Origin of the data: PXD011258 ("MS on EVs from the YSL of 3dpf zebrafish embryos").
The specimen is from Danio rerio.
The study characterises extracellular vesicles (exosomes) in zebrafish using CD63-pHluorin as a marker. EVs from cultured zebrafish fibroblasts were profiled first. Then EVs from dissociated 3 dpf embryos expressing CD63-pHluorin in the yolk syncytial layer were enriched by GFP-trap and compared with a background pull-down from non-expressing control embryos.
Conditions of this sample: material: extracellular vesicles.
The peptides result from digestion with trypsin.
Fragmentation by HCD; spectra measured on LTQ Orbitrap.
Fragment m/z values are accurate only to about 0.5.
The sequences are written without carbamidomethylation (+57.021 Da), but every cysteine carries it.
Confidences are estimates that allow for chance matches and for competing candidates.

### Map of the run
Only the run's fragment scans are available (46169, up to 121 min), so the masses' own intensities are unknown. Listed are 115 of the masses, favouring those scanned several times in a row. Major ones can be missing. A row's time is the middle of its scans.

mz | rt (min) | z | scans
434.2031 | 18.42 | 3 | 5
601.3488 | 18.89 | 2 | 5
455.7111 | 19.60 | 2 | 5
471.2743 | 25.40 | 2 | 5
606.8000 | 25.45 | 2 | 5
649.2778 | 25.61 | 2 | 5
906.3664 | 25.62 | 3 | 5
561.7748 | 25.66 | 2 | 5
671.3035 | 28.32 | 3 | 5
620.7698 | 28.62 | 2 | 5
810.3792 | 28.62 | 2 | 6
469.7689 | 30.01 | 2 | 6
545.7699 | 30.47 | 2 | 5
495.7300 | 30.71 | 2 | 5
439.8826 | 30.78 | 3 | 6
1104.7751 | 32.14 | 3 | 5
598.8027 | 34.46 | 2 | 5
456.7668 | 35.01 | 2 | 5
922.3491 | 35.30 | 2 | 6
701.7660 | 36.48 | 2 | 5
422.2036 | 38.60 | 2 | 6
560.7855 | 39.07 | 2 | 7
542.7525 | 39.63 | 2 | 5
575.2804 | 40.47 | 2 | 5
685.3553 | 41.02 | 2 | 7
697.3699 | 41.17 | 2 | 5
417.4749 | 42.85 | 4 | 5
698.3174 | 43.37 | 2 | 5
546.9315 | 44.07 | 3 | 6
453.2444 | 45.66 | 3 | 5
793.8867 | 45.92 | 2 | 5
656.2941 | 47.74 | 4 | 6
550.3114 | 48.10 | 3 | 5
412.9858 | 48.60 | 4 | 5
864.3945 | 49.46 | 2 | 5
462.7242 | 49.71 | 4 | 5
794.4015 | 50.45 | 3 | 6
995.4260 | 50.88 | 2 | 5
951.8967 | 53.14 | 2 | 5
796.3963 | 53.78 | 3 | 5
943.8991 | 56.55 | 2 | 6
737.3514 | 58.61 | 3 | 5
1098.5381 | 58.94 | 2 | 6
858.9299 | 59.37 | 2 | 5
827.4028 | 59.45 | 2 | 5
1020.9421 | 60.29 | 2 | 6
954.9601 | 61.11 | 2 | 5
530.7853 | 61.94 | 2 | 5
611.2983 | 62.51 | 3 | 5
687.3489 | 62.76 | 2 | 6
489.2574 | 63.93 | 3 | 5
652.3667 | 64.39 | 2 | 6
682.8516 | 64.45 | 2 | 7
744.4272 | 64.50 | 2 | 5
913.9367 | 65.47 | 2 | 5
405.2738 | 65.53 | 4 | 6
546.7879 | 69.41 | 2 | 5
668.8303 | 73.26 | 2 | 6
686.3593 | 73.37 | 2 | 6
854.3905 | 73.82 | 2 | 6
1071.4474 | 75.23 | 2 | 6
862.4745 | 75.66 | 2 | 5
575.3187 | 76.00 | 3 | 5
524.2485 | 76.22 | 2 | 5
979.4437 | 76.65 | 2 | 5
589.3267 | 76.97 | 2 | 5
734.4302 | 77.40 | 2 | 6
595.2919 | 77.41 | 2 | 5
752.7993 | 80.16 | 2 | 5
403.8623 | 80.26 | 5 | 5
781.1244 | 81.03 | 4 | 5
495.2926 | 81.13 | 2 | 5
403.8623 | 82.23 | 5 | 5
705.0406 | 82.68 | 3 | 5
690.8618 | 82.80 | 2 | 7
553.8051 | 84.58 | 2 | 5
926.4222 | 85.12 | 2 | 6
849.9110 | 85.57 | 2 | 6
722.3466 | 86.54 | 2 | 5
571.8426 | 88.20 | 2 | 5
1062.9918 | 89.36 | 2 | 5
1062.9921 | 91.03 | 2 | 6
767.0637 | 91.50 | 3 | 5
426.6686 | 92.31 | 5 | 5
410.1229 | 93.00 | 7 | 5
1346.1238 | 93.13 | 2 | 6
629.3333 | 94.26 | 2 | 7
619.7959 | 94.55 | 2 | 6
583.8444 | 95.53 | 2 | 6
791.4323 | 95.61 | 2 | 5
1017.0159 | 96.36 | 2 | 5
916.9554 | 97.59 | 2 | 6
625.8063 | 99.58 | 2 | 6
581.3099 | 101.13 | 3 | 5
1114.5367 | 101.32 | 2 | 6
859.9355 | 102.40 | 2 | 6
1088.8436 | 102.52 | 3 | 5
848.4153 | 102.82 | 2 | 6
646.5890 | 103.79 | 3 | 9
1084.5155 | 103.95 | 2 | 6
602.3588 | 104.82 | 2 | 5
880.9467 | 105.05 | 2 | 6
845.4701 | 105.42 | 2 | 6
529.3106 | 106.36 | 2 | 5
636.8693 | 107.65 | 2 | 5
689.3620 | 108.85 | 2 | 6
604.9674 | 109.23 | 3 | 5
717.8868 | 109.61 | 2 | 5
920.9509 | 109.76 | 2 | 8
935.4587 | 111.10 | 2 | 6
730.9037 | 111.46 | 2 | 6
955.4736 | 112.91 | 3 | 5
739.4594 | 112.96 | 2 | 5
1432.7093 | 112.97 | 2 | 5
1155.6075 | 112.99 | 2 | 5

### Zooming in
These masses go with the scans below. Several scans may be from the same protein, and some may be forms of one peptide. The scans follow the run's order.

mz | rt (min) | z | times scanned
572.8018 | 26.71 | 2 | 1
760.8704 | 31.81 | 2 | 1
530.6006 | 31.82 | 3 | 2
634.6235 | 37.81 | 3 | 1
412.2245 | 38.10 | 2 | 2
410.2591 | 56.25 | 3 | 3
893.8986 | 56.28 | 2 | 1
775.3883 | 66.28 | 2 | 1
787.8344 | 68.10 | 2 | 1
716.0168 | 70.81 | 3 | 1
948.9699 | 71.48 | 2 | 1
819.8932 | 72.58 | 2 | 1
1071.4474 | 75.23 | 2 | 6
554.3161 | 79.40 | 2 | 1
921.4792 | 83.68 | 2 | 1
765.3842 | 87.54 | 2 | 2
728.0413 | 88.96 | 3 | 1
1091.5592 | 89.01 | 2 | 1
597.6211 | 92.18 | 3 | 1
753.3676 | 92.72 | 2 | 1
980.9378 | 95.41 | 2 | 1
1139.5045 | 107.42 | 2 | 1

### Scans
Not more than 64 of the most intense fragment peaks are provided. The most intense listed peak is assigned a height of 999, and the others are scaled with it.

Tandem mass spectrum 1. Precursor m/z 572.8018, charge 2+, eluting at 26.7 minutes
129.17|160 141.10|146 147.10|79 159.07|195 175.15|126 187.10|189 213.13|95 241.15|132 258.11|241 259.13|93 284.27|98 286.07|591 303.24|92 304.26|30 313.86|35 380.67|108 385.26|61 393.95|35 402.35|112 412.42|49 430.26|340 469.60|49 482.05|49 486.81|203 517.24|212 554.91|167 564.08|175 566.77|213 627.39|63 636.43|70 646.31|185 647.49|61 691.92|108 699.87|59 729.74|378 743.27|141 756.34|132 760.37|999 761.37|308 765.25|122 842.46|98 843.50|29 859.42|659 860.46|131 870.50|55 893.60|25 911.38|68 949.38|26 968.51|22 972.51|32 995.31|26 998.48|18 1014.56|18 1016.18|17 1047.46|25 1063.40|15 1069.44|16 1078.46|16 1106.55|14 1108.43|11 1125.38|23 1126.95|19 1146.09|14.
Assignments: 175.15 y1 +R; 303.24 y2 +K; 402.35 y3 +V; 517.24 y4 +D; 646.31 y5 +E; 760.37 y6 +N; 380.67 y6++; 859.42 y7 +V; 430.26 y7++; 972.51 y8 +L; 486.81 y8++; 286.07 b3 +DGL; 743.27 b7; 482.05 b5-NH3; 258.11 a3; 842.46 b8 or y7-NH3; 564.08 parent-H2O++; 647.49 y5 M+1; 761.37 y6 M+1; 860.46 y7 M+1
Best hit: DGLVNEDVKR (almost certain)

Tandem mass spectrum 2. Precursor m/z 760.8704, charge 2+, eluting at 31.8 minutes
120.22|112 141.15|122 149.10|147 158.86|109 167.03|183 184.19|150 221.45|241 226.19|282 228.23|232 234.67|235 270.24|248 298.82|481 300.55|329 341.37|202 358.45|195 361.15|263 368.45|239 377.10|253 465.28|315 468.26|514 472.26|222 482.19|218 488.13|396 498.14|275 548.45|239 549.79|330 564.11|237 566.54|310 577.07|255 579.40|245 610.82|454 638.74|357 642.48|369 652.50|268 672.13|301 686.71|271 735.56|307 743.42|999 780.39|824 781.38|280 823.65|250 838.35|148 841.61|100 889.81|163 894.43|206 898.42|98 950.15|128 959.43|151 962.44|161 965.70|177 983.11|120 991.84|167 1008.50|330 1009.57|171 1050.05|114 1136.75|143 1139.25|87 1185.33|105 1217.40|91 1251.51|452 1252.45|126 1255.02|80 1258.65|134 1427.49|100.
Assignments: -
Best hit: unassigned

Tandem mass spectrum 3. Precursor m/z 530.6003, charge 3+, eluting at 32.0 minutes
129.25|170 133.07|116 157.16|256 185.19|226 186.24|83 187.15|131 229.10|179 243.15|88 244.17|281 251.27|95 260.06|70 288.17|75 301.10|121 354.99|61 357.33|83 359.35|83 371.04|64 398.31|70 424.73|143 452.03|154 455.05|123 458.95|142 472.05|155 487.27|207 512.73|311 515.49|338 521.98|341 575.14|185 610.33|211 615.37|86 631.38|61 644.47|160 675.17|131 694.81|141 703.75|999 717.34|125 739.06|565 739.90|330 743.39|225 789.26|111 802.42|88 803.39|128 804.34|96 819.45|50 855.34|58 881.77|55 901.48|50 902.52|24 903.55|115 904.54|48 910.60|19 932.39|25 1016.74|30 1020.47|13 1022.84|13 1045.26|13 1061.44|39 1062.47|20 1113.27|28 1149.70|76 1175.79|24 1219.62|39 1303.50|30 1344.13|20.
Assignments: 717.34 y5; 359.35 y5++; 901.48 y7 +LA; 1061.44 y8 +C; 575.14 y9++ +S; 1219.62 y10 +A; 610.33 y10++; 675.17 y11++ +E; 703.75 y12++ +G; 739.06 y13++ +A; 185.19 b2 +IA; 371.04 b4 +GE; 802.42 b8; 644.47 b12++; 855.34 b9-H2O; 157.16 a2 or y1-H2O; 902.52 y7 M+1; 1062.47 y8 M+1
Best hit: IAGEASCLAHYNKR (almost certain)

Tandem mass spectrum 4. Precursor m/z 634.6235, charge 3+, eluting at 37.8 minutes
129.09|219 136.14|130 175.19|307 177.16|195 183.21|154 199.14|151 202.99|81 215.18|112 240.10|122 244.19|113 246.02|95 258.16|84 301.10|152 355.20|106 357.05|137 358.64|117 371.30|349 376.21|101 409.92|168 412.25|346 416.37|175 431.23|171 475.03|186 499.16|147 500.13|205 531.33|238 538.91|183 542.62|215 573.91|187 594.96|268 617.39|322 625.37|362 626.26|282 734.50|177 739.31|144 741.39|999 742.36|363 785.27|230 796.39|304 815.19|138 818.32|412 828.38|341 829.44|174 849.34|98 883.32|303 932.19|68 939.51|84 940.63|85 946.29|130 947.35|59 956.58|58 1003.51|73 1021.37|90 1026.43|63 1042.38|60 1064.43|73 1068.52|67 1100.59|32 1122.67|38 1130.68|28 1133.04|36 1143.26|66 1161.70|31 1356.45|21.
Assignments: 175.19 y1 +R; 416.37 y3 +IQ; 531.33 y4 +D; 741.39 y6 +PI; 371.30 y6++; 828.38 y7 +S; 956.58 y8 +Q; 301.10 b2 +YH; 818.32 b7; 409.92 b7++; 946.29 b8 +Q; 1161.70 b10 +QS; 939.51 y8-NH3; 136.14 imm Y; 742.36 y6 M+1; 829.44 y7 M+1; 947.35 b8 M+1
Best hit: YHDCGGQQQSPIDIQR (almost certain)

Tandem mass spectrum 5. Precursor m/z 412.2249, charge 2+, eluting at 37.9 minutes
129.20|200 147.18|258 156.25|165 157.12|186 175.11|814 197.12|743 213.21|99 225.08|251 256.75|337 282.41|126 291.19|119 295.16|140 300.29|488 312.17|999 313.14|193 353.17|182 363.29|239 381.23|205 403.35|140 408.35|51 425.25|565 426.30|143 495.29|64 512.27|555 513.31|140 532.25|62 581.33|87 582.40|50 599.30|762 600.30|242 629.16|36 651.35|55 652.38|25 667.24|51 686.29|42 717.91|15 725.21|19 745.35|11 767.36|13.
Assignments: 175.11 y1 +R; 425.25 y3 +LH; 512.27 y4 +S; 256.75 y4++; 599.30 y5 +S; 300.29 y5++; 225.08 b2 +[-17.0265]-QL; 157.12 y1-H2O; 408.35 y3-NH3; 581.33 y5-H2O; 291.19 y5-H2O++; 381.23 b4-H2O; 197.12 a2; 295.16 b3-NH3 or y2-NH3; 312.17 y2 or b3; 403.35 parent-H2O++; 426.30 y3 M+1; 513.31 y4 M+1; 600.30 y5 M+1
Best hit: [-17.0265]-QLSSLHR (almost certain)

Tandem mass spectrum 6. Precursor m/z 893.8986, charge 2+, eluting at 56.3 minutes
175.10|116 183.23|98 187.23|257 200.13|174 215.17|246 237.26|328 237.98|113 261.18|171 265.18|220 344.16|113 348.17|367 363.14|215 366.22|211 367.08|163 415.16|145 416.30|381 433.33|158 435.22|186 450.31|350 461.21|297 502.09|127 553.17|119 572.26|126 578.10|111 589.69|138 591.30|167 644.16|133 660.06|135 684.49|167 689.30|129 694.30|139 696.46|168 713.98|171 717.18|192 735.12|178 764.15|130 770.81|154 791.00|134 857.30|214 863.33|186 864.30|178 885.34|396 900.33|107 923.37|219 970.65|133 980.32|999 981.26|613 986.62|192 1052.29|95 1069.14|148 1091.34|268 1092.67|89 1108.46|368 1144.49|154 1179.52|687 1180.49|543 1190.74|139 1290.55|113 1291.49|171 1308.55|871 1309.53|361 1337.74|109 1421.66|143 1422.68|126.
Assignments: 175.10 y1 +R; 450.31 y4 +GFA; 694.30 y6 +ED; 923.37 y9 +GGD; 980.32 y10 +G; 1108.46 y11 +Q; 1179.52 y12 +A; 1308.55 y13 +E; 1421.66 y14 +I; 265.18 b2 +TY; 366.22 b3 +T; 1290.55 y13-H2O; 1291.49 y13-NH3; 348.17 b3-H2O; 461.21 b4-H2O; 237.26 a2; 885.34 parent-H2O++; 981.26 y10 M+1; 1180.49 y12 M+1; 1309.53 y13 M+1; 1422.68 y14 M+1
Best hit: TYTIEAQGGGDEDGFAR (almost certain)

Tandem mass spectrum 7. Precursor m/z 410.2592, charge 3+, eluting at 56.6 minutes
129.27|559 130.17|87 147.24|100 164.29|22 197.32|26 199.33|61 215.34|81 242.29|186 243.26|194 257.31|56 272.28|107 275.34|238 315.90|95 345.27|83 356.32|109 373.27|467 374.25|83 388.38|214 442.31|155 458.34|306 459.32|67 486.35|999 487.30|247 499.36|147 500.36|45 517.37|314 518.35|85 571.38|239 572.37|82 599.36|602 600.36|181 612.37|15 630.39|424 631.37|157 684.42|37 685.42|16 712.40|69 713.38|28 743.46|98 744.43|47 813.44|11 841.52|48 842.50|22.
Assignments: 147.24 y1 +K; 275.34 y2 +Q; 388.38 y3 +L; 517.37 y4 +E; 630.39 y5 +L; 315.90 y5++; 242.29 b2 +KL; 599.36 b5 +KTQ; 841.52 b7 +LE; 129.27 y1-H2O; 257.31 y2-H2O; 499.36 y4-H2O; 518.35 y4 M+1; 600.36 b5 M+1; 631.37 y5 M+1; 842.50 b7 M+1
Best hit: KLKTQLELQK (almost certain)

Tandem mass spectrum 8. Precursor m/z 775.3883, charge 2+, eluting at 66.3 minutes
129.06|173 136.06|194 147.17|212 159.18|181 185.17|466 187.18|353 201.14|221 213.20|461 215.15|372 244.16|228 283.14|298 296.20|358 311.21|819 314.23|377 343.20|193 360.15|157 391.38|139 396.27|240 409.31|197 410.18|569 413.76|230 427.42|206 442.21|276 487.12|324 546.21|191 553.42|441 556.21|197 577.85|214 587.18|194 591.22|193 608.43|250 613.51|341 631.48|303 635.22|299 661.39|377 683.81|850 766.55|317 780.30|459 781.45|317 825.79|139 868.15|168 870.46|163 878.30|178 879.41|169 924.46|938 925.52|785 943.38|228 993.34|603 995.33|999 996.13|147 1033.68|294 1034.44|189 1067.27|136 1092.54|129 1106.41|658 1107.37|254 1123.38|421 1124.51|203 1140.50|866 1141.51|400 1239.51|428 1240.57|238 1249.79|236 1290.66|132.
Assignments: 147.17 y1 +K; 780.30 y6; 924.46 y8 +GS; 995.33 y9 +A; 1123.38 y10 +Q; 213.20 b2 +VI; 314.23 b3 +T; 427.42 b4 +L; 129.06 y1-H2O; 296.20 b3-H2O; 608.43 b6-H2O; 185.17 a2; 409.31 y3 or b4-H2O; 766.55 parent-H2O++
Best hit: VITLQAGSPCNDFK (almost certain)

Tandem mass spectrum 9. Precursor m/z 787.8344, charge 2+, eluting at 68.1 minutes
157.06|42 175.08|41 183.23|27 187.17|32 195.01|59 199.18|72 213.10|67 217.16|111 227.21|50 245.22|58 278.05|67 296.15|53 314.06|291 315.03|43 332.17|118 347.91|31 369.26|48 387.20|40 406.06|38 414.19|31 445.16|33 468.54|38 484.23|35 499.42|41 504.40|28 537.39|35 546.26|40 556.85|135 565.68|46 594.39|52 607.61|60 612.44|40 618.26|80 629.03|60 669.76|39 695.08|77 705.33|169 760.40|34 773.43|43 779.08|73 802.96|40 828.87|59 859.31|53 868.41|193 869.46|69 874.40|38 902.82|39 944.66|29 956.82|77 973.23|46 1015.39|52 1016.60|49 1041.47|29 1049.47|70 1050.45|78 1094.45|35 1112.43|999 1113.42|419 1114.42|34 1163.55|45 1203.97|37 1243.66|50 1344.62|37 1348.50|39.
Assignments: 175.08 y1 +R; 618.26 y5; 705.33 y6 +S; 868.41 y7 +Y; 1015.39 y8 +F; 1112.43 y9 +P; 556.85 y9++; 1243.66 y10 +M; 1344.62 y11 +T; 332.17 b3 +ETT; 157.06 y1-H2O; 1094.45 y9-H2O; 213.10 b2-H2O; 314.06 b3-H2O; 445.16 b4-H2O; 869.46 y7 M+1; 1113.42 y9 M+1
Best hit: ETTMPFYSPDACR (almost certain)

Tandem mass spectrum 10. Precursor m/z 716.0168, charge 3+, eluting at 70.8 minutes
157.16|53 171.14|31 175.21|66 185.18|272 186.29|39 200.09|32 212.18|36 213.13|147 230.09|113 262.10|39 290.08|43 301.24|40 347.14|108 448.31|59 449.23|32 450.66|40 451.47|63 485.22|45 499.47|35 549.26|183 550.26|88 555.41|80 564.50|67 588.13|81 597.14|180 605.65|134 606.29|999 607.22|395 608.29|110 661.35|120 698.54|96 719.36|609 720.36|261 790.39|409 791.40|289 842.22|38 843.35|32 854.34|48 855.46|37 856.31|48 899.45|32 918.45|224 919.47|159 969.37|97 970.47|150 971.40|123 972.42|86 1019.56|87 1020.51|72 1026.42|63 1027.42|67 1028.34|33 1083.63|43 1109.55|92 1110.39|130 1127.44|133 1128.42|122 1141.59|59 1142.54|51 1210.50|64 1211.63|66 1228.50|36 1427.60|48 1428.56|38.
Assignments: 175.21 y1 +R; 448.31 y3 +CL; 549.26 y4 +T; 606.29 y5 +G; 719.36 y6 +L; 790.39 y7 +A; 918.45 y8 +Q; 1019.56 y9 +T; 213.13 b2 +LV; 854.34 b7; 969.37 b8 +D; 485.22 b8++; 1026.42 b9 +G; 1127.44 b10 +T; 564.50 b10++; 1228.50 b11 +T; 1427.60 b13 +QA; 157.16 y1-H2O; 1109.55 b10-H2O; 555.41 b10-H2O++; 1210.50 b11-H2O; 185.18 a2; 550.26 y4 M+1; 607.22 y5 M+1; 720.36 y6 M+1; 919.47 y8 M+1; 1020.51 y9 M+1; 1428.56 b13 M+1
Best hit: LVFDHQNDGTTQALGTCLR (almost certain)

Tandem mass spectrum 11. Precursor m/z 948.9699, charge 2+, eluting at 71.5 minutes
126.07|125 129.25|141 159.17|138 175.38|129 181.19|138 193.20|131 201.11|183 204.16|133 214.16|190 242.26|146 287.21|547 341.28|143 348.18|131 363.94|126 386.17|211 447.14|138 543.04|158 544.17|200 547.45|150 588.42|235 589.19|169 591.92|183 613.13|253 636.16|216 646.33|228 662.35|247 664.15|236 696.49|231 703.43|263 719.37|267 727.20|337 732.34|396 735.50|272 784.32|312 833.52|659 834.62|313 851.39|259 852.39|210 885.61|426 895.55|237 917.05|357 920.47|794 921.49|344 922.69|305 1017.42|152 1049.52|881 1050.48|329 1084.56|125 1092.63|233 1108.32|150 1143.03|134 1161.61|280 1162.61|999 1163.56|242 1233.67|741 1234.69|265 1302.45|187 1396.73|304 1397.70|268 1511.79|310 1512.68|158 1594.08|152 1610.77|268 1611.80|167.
Assignments: 662.35 y6; 719.37 y7 +G; 833.52 y9 +GG; 920.47 y10 +S; 1049.52 y11 +E; 1162.61 y12 +L; 1233.67 y13 +A; 1396.73 y14 +Y; 1511.79 y15 +D; 1610.77 y16 +V; 159.17 b2 +TG; 287.21 b3 +Q; 386.17 b4 +V; 735.50 b7 +DYA; 646.33 b6-H2O; 1161.61 b12-NH3; 834.62 y9 M+1; 921.49 y10 M+1; 1050.48 y11 M+1; 1163.56 y12 M+1; 1234.69 y13 M+1; 1397.70 y14 M+1; 1512.68 y15 M+1; 1611.80 y16 M+1
Best hit: TGQVDYALESGGGSVLSTR (almost certain)

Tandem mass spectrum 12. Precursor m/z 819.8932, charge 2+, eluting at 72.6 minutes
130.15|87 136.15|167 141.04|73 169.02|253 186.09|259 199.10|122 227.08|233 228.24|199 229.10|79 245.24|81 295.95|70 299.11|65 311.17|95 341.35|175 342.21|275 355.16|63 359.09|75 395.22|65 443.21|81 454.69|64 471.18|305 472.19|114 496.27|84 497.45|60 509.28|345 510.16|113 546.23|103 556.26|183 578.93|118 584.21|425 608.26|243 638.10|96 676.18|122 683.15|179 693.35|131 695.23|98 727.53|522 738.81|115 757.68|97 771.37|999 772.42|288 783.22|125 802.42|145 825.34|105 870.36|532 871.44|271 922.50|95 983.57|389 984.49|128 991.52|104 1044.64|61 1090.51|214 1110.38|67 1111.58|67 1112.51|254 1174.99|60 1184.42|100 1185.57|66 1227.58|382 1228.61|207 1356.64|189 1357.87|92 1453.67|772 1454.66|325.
Assignments: 509.28 y4; 608.26 y5 +V; 771.37 y6 +Y; 870.36 y7 +V; 983.57 y8 +L; 1227.58 y10 +DE; 1356.64 y11 +E; 1453.67 y12 +P; 727.53 y12++; 186.09 b2 +GQ; 169.02 b2-NH3; 638.10 b6-H2O; 1112.51 y9 or b10-H2O; 136.15 imm Y; 772.42 y6 M+1; 871.44 y7 M+1; 984.49 y8 M+1; 1228.61 y10 M+1; 1454.66 y12 M+1
Best hit: GQPEDELVYVNYGR (almost certain)

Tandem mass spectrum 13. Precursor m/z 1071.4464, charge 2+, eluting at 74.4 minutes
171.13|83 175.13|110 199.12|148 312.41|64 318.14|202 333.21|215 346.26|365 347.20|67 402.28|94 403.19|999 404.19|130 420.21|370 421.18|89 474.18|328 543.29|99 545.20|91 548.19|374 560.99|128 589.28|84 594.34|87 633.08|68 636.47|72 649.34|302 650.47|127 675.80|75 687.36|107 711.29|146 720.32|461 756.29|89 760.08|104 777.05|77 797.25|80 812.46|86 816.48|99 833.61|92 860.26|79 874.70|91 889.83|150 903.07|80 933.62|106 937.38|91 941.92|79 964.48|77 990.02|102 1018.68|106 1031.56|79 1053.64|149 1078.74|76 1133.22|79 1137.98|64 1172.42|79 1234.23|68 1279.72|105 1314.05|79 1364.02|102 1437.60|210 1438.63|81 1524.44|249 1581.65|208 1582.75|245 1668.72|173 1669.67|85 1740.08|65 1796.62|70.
Assignments: 175.13 y1 +R; 649.34 y5; 720.32 y6 +A; 1581.65 y13; 1668.72 y14 +S; 1796.62 y15 +Q; 346.26 b3 +[+42.0106]-MAT; 474.18 b4 +Q; 543.29 b5-H2O; 1031.56 b9-H2O; 318.14 a3; 650.47 y5 M+1; 1582.75 y13 M+1; 1669.67 y14 M+1
Best hit: [+42.0106]-MATQSDLMELEMAM[+15.9949]DPDR (about even); [+42.0106]-MATQSDLM[+15.9949]ELEMAMDPDR (less likely); [+42.0106]-MATQSDLMELEMAMDP[+15.9949]DR (less likely)
Same sequence; the site is what is uncertain.

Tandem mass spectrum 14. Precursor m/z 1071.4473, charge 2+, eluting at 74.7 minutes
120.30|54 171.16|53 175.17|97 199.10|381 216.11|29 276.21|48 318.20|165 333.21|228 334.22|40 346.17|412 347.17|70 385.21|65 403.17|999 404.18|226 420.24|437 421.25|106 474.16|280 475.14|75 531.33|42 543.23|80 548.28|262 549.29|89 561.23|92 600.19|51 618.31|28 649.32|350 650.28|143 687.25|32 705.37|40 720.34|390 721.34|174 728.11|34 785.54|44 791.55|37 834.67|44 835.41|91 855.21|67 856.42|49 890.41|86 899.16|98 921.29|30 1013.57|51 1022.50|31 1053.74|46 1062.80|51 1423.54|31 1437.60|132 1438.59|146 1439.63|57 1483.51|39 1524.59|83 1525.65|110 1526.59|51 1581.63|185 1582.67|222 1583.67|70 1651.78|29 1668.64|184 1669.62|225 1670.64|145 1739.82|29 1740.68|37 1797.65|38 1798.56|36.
Assignments: 175.17 y1 +R; 835.41 y7; 1581.63 y13; 791.55 y13++; 1668.64 y14 +S; 899.16 y15++ +Q; 346.17 b3 +[+42.0106]-MAT; 474.16 b4 +Q; 561.23 b5 +S; 1438.59 b12; 687.25 y6-NH3; 1651.78 y14-NH3; 543.23 b5-H2O; 318.20 a3; 475.14 b4 M+1; 1439.63 b12 M+1; 1582.67 y13 M+1; 1669.62 y14 M+1
Best hit: [+42.0106]-MATQSDLM[+15.9949]ELEMAMDPDR (about even); [+42.0106]-MATQSDLMELEMAMDP[+15.9949]DR (less likely); [+42.0106]-MATQSDLMELEMAM[+15.9949]DPDR (less likely)
Same sequence; the site is what is uncertain.

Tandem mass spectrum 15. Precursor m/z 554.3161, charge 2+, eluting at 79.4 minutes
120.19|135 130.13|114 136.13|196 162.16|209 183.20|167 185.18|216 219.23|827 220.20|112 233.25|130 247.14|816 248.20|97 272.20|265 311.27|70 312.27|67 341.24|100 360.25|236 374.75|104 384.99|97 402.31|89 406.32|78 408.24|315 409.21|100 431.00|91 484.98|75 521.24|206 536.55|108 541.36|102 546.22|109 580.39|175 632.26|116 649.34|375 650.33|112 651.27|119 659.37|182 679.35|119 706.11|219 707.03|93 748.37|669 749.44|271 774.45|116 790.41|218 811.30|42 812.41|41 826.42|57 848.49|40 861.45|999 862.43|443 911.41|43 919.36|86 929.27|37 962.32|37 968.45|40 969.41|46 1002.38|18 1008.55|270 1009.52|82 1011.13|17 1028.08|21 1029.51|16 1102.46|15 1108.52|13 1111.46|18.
Assignments: 248.20 y2 +TK; 408.24 y3 +C; 521.24 y4 +I; 649.34 y5 +Q; 748.37 y6 +V; 374.75 y6++; 861.45 y7 +L; 1008.55 y8 +F; 247.14 b2 +VF; 360.25 b3 +L; 130.13 y1-NH3; 632.26 y5-NH3; 219.23 a2; 120.19 imm F; 409.21 y3 M+1; 650.33 y5 M+1; 749.44 y6 M+1; 862.43 y7 M+1; 1009.52 y8 M+1
Best hit: VFLVQICTK (almost certain)

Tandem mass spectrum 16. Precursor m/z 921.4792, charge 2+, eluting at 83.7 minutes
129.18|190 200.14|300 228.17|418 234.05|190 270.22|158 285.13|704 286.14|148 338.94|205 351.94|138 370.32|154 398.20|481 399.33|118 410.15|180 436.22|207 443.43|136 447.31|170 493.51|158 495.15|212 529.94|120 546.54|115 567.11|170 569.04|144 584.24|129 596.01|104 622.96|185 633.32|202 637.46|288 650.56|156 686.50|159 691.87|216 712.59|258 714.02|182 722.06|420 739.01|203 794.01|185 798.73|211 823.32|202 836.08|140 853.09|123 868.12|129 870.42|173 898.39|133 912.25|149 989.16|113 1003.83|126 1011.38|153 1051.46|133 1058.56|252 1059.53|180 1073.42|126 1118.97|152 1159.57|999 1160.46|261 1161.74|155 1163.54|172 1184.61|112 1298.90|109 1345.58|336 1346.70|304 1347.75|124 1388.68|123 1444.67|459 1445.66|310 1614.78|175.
Assignments: 234.05 y2 +SK; 870.42 y8; 1058.56 y10 +ST; 529.94 y10++; 1159.57 y11 +T; 1345.58 y13 +SV; 1444.67 y14 +V; 1614.78 y16 +GI; 228.17 b2 +NL; 285.13 b3 +G; 398.20 b4 +I; 584.24 b6 +VS; 200.14 a2; 912.25 parent-H2O++; 399.33 b4 M+1; 1059.53 y10 M+1; 1160.46 y11 M+1; 1346.70 y13 M+1
Best hit: NLGIVSVTSTDTGSLYSK (almost certain)

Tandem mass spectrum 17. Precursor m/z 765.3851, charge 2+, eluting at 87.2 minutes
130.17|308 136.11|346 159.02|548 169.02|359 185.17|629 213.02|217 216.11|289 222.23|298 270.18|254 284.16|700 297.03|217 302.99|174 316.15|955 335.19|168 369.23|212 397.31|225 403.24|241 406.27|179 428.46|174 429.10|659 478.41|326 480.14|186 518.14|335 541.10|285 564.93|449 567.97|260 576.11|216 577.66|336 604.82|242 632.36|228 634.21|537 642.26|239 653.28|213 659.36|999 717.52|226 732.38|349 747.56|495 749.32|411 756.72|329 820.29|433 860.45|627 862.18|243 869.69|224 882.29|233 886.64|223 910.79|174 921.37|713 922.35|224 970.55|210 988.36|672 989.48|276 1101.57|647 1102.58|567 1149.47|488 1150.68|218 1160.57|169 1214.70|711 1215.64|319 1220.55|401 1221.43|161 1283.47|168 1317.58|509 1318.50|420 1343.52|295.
Assignments: 335.19 y2 +CR; 406.27 y3 +A; 634.21 y5 +LD; 749.32 y6 +D; 820.29 y7 +A; 921.37 y8 +T; 1149.47 y10 +DL; 1220.55 y11 +A; 1317.58 y12 +P; 659.36 y12++; 213.02 b2 +VL; 185.17 a2; 756.72 parent-H2O++; 922.35 y8 M+1; 1221.43 y11 M+1; 1318.50 y12 M+1
Best hit: VLPADLTADLDACR (almost certain)

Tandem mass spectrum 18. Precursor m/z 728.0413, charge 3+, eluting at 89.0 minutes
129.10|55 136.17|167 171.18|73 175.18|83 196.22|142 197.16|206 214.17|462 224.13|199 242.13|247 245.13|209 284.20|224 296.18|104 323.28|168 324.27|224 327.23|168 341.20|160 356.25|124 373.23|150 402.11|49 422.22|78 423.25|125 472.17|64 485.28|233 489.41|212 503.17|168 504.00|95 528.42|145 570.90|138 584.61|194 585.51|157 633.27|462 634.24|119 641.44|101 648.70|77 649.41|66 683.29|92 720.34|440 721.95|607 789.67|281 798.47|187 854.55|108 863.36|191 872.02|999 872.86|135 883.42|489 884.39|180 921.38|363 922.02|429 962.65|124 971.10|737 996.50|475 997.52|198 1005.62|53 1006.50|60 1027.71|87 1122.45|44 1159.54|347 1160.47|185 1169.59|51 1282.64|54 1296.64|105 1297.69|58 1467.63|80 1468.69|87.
Assignments: 175.18 y1 +R; 373.23 y3 +PT; 633.27 y5 +PY; 720.34 y6 +S; 883.42 y7 +Y; 996.50 y8 +L; 1159.54 y9 +Y; 1296.64 y10 +H; 648.70 y10++; 1467.63 y12 +GN; 798.47 y13++ +Q; 872.02 y14++ +F; 921.38 y15++ +V; 971.10 y16++ +V; 1027.71 y17++ +L; 242.13 b2 +QL; 341.20 b3 +V; 171.18 b3++; 356.25 y3-NH3; 224.13 b2-H2O; 323.28 b3-H2O; 324.27 b3-NH3; 422.22 b4-H2O; 423.25 b4-NH3; 1005.62 b9-H2O; 1006.50 b9-NH3; 503.17 b9-H2O++; 1169.59 b10-NH3; 1282.64 b11-NH3; 641.44 b11-H2O++; 214.17 a2; 863.36 y14-NH3++ or y14-H2O++; 721.95 parent-H2O+++; 136.17 imm Y; 634.24 y5 M+1; 884.39 y7 M+1; 997.52 y8 M+1; 1160.47 y9 M+1; 1297.69 y10 M+1; 1468.69 y12 M+1
Best hit: QLVVFQGNHYLYSPYPTR (almost certain)

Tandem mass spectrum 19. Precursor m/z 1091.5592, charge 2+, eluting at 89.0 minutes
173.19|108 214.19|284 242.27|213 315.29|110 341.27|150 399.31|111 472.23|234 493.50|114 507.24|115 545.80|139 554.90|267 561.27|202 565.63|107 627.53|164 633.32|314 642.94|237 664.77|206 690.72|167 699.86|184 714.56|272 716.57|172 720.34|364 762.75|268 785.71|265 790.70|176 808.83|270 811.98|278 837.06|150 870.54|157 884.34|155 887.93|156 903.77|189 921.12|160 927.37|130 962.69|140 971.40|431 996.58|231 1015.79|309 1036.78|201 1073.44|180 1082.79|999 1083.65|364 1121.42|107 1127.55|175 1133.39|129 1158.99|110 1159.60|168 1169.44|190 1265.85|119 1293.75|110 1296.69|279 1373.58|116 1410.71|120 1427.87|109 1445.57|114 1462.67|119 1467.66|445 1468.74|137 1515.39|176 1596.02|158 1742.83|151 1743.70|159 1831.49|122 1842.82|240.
The same neutral mass as scan 18, at another charge and at about the same time. Shared peaks include that scan's b3, y5, y6, y8, y9, y10, y12 and y16++.
Assignments: 633.32 y5; 720.34 y6 +S; 996.58 y8 +LY; 1159.60 y9 +Y; 1296.69 y10 +H; 1410.71 y11 +N; 1467.66 y12 +G; 1742.83 y14 +FQ; 971.40 y16++ +VV; 242.27 b2 +QL; 341.27 b3 +V; 1462.67 b12; 214.19 a2; 1082.79 parent-H2O++; 1468.74 y12 M+1; 1743.70 y14 M+1
Best hit: QLVVFQGNHYLYSPYPTR (almost certain)

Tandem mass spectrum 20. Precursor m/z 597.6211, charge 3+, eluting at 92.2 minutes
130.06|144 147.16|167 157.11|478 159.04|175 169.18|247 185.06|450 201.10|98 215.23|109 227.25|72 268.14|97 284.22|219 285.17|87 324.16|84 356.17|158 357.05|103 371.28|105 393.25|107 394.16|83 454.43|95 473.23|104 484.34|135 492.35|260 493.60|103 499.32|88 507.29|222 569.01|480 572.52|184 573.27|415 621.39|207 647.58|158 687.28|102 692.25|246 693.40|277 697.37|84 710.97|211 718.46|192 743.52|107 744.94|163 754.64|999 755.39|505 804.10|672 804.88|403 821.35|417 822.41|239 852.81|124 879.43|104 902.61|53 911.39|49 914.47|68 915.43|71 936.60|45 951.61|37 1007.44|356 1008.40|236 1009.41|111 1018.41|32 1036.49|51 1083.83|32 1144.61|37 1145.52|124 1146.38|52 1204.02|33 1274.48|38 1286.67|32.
Assignments: 393.25 y3 +AFR; 492.35 y4 +V; 621.39 y5 +E; 692.25 y6 +A; 821.35 y7 +E; 1007.44 y8 +W; 1144.61 y9 +H; 573.27 y9++; 710.97 y11++ +FE; 754.64 y12++ +S; 804.10 y13++ +V; 852.81 y14++ +P; 569.01 y14+++; 185.06 b2 +SP; 284.22 b3 +V; 371.28 b4 +S; 157.11 a2 or y1-H2O; 159.04 imm W; 822.41 y7 M+1; 1008.40 y8 M+1
Best hit: SPVSFEHWEAEVAFR (almost certain)

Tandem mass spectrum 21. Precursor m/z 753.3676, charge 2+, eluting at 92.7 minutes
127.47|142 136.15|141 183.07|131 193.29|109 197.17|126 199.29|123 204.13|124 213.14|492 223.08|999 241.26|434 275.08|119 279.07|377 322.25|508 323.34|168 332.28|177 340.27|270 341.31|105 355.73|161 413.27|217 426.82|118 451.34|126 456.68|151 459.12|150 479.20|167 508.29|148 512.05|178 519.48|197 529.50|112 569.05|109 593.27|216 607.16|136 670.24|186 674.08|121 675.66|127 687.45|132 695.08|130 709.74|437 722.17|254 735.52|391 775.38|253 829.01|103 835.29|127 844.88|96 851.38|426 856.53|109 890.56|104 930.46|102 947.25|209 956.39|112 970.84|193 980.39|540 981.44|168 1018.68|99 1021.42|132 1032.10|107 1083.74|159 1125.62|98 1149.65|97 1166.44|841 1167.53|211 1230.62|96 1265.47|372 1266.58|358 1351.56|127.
Assignments: -
Best hit: no peptide assigned

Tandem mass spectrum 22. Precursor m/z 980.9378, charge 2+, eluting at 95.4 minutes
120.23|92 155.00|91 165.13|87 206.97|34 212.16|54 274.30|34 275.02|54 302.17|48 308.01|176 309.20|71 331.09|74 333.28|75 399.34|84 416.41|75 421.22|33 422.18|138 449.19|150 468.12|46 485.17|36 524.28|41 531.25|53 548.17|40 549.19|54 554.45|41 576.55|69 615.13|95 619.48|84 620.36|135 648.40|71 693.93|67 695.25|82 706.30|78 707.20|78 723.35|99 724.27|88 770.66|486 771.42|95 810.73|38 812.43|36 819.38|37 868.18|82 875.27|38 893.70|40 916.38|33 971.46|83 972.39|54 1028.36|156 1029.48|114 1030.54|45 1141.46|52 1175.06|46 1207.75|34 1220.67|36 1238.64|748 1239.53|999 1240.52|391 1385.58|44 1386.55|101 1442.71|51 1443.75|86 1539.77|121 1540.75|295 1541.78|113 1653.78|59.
Assignments: 333.28 y3 +TGR; 549.19 y5 +TD; 648.40 y6 +V; 971.46 y8 +CY; 1028.36 y9 +G; 1141.46 y10 +I; 1238.64 y11 +P; 1385.58 y12 +F; 1442.71 y13 +G; 1539.77 y14 +P; 770.66 y14++; 1653.78 y15 +N; 308.01 b2 +FC; 422.18 b3 +N; 723.35 b6 +PGF; 531.25 y5-H2O; 1220.67 y11-H2O; 706.30 b6-NH3; 916.38 b8-NH3; 548.17 a5; 695.25 a6; 1029.48 y9 M+1
Best hit: FCNPGFPIGCYVTDTGR (almost certain)

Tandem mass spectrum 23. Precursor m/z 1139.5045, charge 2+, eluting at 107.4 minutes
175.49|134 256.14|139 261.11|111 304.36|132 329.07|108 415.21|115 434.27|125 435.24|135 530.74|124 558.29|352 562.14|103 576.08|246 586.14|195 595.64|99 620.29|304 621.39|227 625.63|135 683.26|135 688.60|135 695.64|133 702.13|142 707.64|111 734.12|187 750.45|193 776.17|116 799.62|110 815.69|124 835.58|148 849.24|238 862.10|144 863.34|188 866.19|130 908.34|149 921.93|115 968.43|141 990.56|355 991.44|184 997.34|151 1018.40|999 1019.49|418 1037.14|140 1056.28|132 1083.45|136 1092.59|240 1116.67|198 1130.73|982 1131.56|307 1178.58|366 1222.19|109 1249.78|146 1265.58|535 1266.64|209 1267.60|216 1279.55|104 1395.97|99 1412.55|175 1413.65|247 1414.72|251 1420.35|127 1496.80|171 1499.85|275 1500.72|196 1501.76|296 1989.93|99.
Assignments: 435.24 y3 +LFR; 620.29 y5 +GQ; 990.56 y9; 1178.58 y11 +ST; 1265.58 y12 +S; 1412.55 y13 +F; 1499.85 y14 +S; 750.45 y14++; 1989.93 y18; 866.19 b7; 329.07 b3-NH3; 415.21 b4-H2O; 576.08 b5-NH3; 849.24 b7-NH3; 1083.45 b9-NH3; 261.11 a2; 1130.73 parent-H2O++; 991.44 y9 M+1; 1266.64 y12 M+1; 1500.72 y14 M+1
Best hit: QCGSCWSFSSTGALEGQLFR (almost certain)

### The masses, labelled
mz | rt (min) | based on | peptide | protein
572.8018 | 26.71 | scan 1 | DGLVNEDVKR | rpn1
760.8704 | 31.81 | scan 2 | unlabelled | -
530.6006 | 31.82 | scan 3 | IAGEASCLAHYNKR | a variant or close relative of hist1h2a4
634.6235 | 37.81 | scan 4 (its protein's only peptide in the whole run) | YHDCGGQQQSPIDIQR | ca6 (rests on one peptide)
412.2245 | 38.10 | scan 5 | [-17.0265]-QLSSLHR | rpl15
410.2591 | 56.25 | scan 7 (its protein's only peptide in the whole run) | KLKTQLELQK | zcchc14 (rests on one peptide)
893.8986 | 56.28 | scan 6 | TYTIEAQGGGDEDGFAR | galnt7
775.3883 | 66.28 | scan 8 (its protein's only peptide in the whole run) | VITLQAGSPCNDFK | adam10b (rests on one peptide)
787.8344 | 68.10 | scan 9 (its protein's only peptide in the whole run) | ETTMPFYSPDACR | scarb1 (rests on one peptide)
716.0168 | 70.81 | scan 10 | LVFDHQNDGTTQALGTCLR | lman1
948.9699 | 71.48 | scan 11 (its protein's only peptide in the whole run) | TGQVDYALESGGGSVLSTR | sun1b (rests on one peptide)
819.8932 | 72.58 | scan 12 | GQPEDELVYVNYGR | naalad2
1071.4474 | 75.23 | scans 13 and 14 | [+42.0106]-MATQSDLMELEMAM[+15.9949]DPDR (site uncertain) | ctnnb1
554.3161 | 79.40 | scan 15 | VFLVQICTK | hdac10
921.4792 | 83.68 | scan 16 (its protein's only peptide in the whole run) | NLGIVSVTSTDTGSLYSK | trmt1l (rests on one peptide)
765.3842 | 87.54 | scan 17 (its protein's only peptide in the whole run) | VLPADLTADLDACR | gart (rests on one peptide)
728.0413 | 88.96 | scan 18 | QLVVFQGNHYLYSPYPTR | rpn1
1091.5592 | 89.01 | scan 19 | QLVVFQGNHYLYSPYPTR | rpn1
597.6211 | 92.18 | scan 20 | SPVSFEHWEAEVAFR | lman1
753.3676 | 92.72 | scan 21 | unlabelled | -
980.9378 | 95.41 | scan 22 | FCNPGFPIGCYVTDTGR | tm9sf2
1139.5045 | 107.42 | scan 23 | QCGSCWSFSSTGALEGQLFR | si:dkey-269i1.4

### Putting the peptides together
- Scans 1, 18 and 19: 2 peptides of Dolichyl-diphosphooligosaccharide--protein glycosyltransferase subunit 1 (rpn1, Q8AYB9). These scans cover residues 23-32 and 143-160 of its 598 residues.
- Scans 10 and 20: 2 peptides of Protein ERGIC-53 precursor (lman1, A0AB13A3S9). These scans cover residues 90-104 and 167-185 of its 503 residues.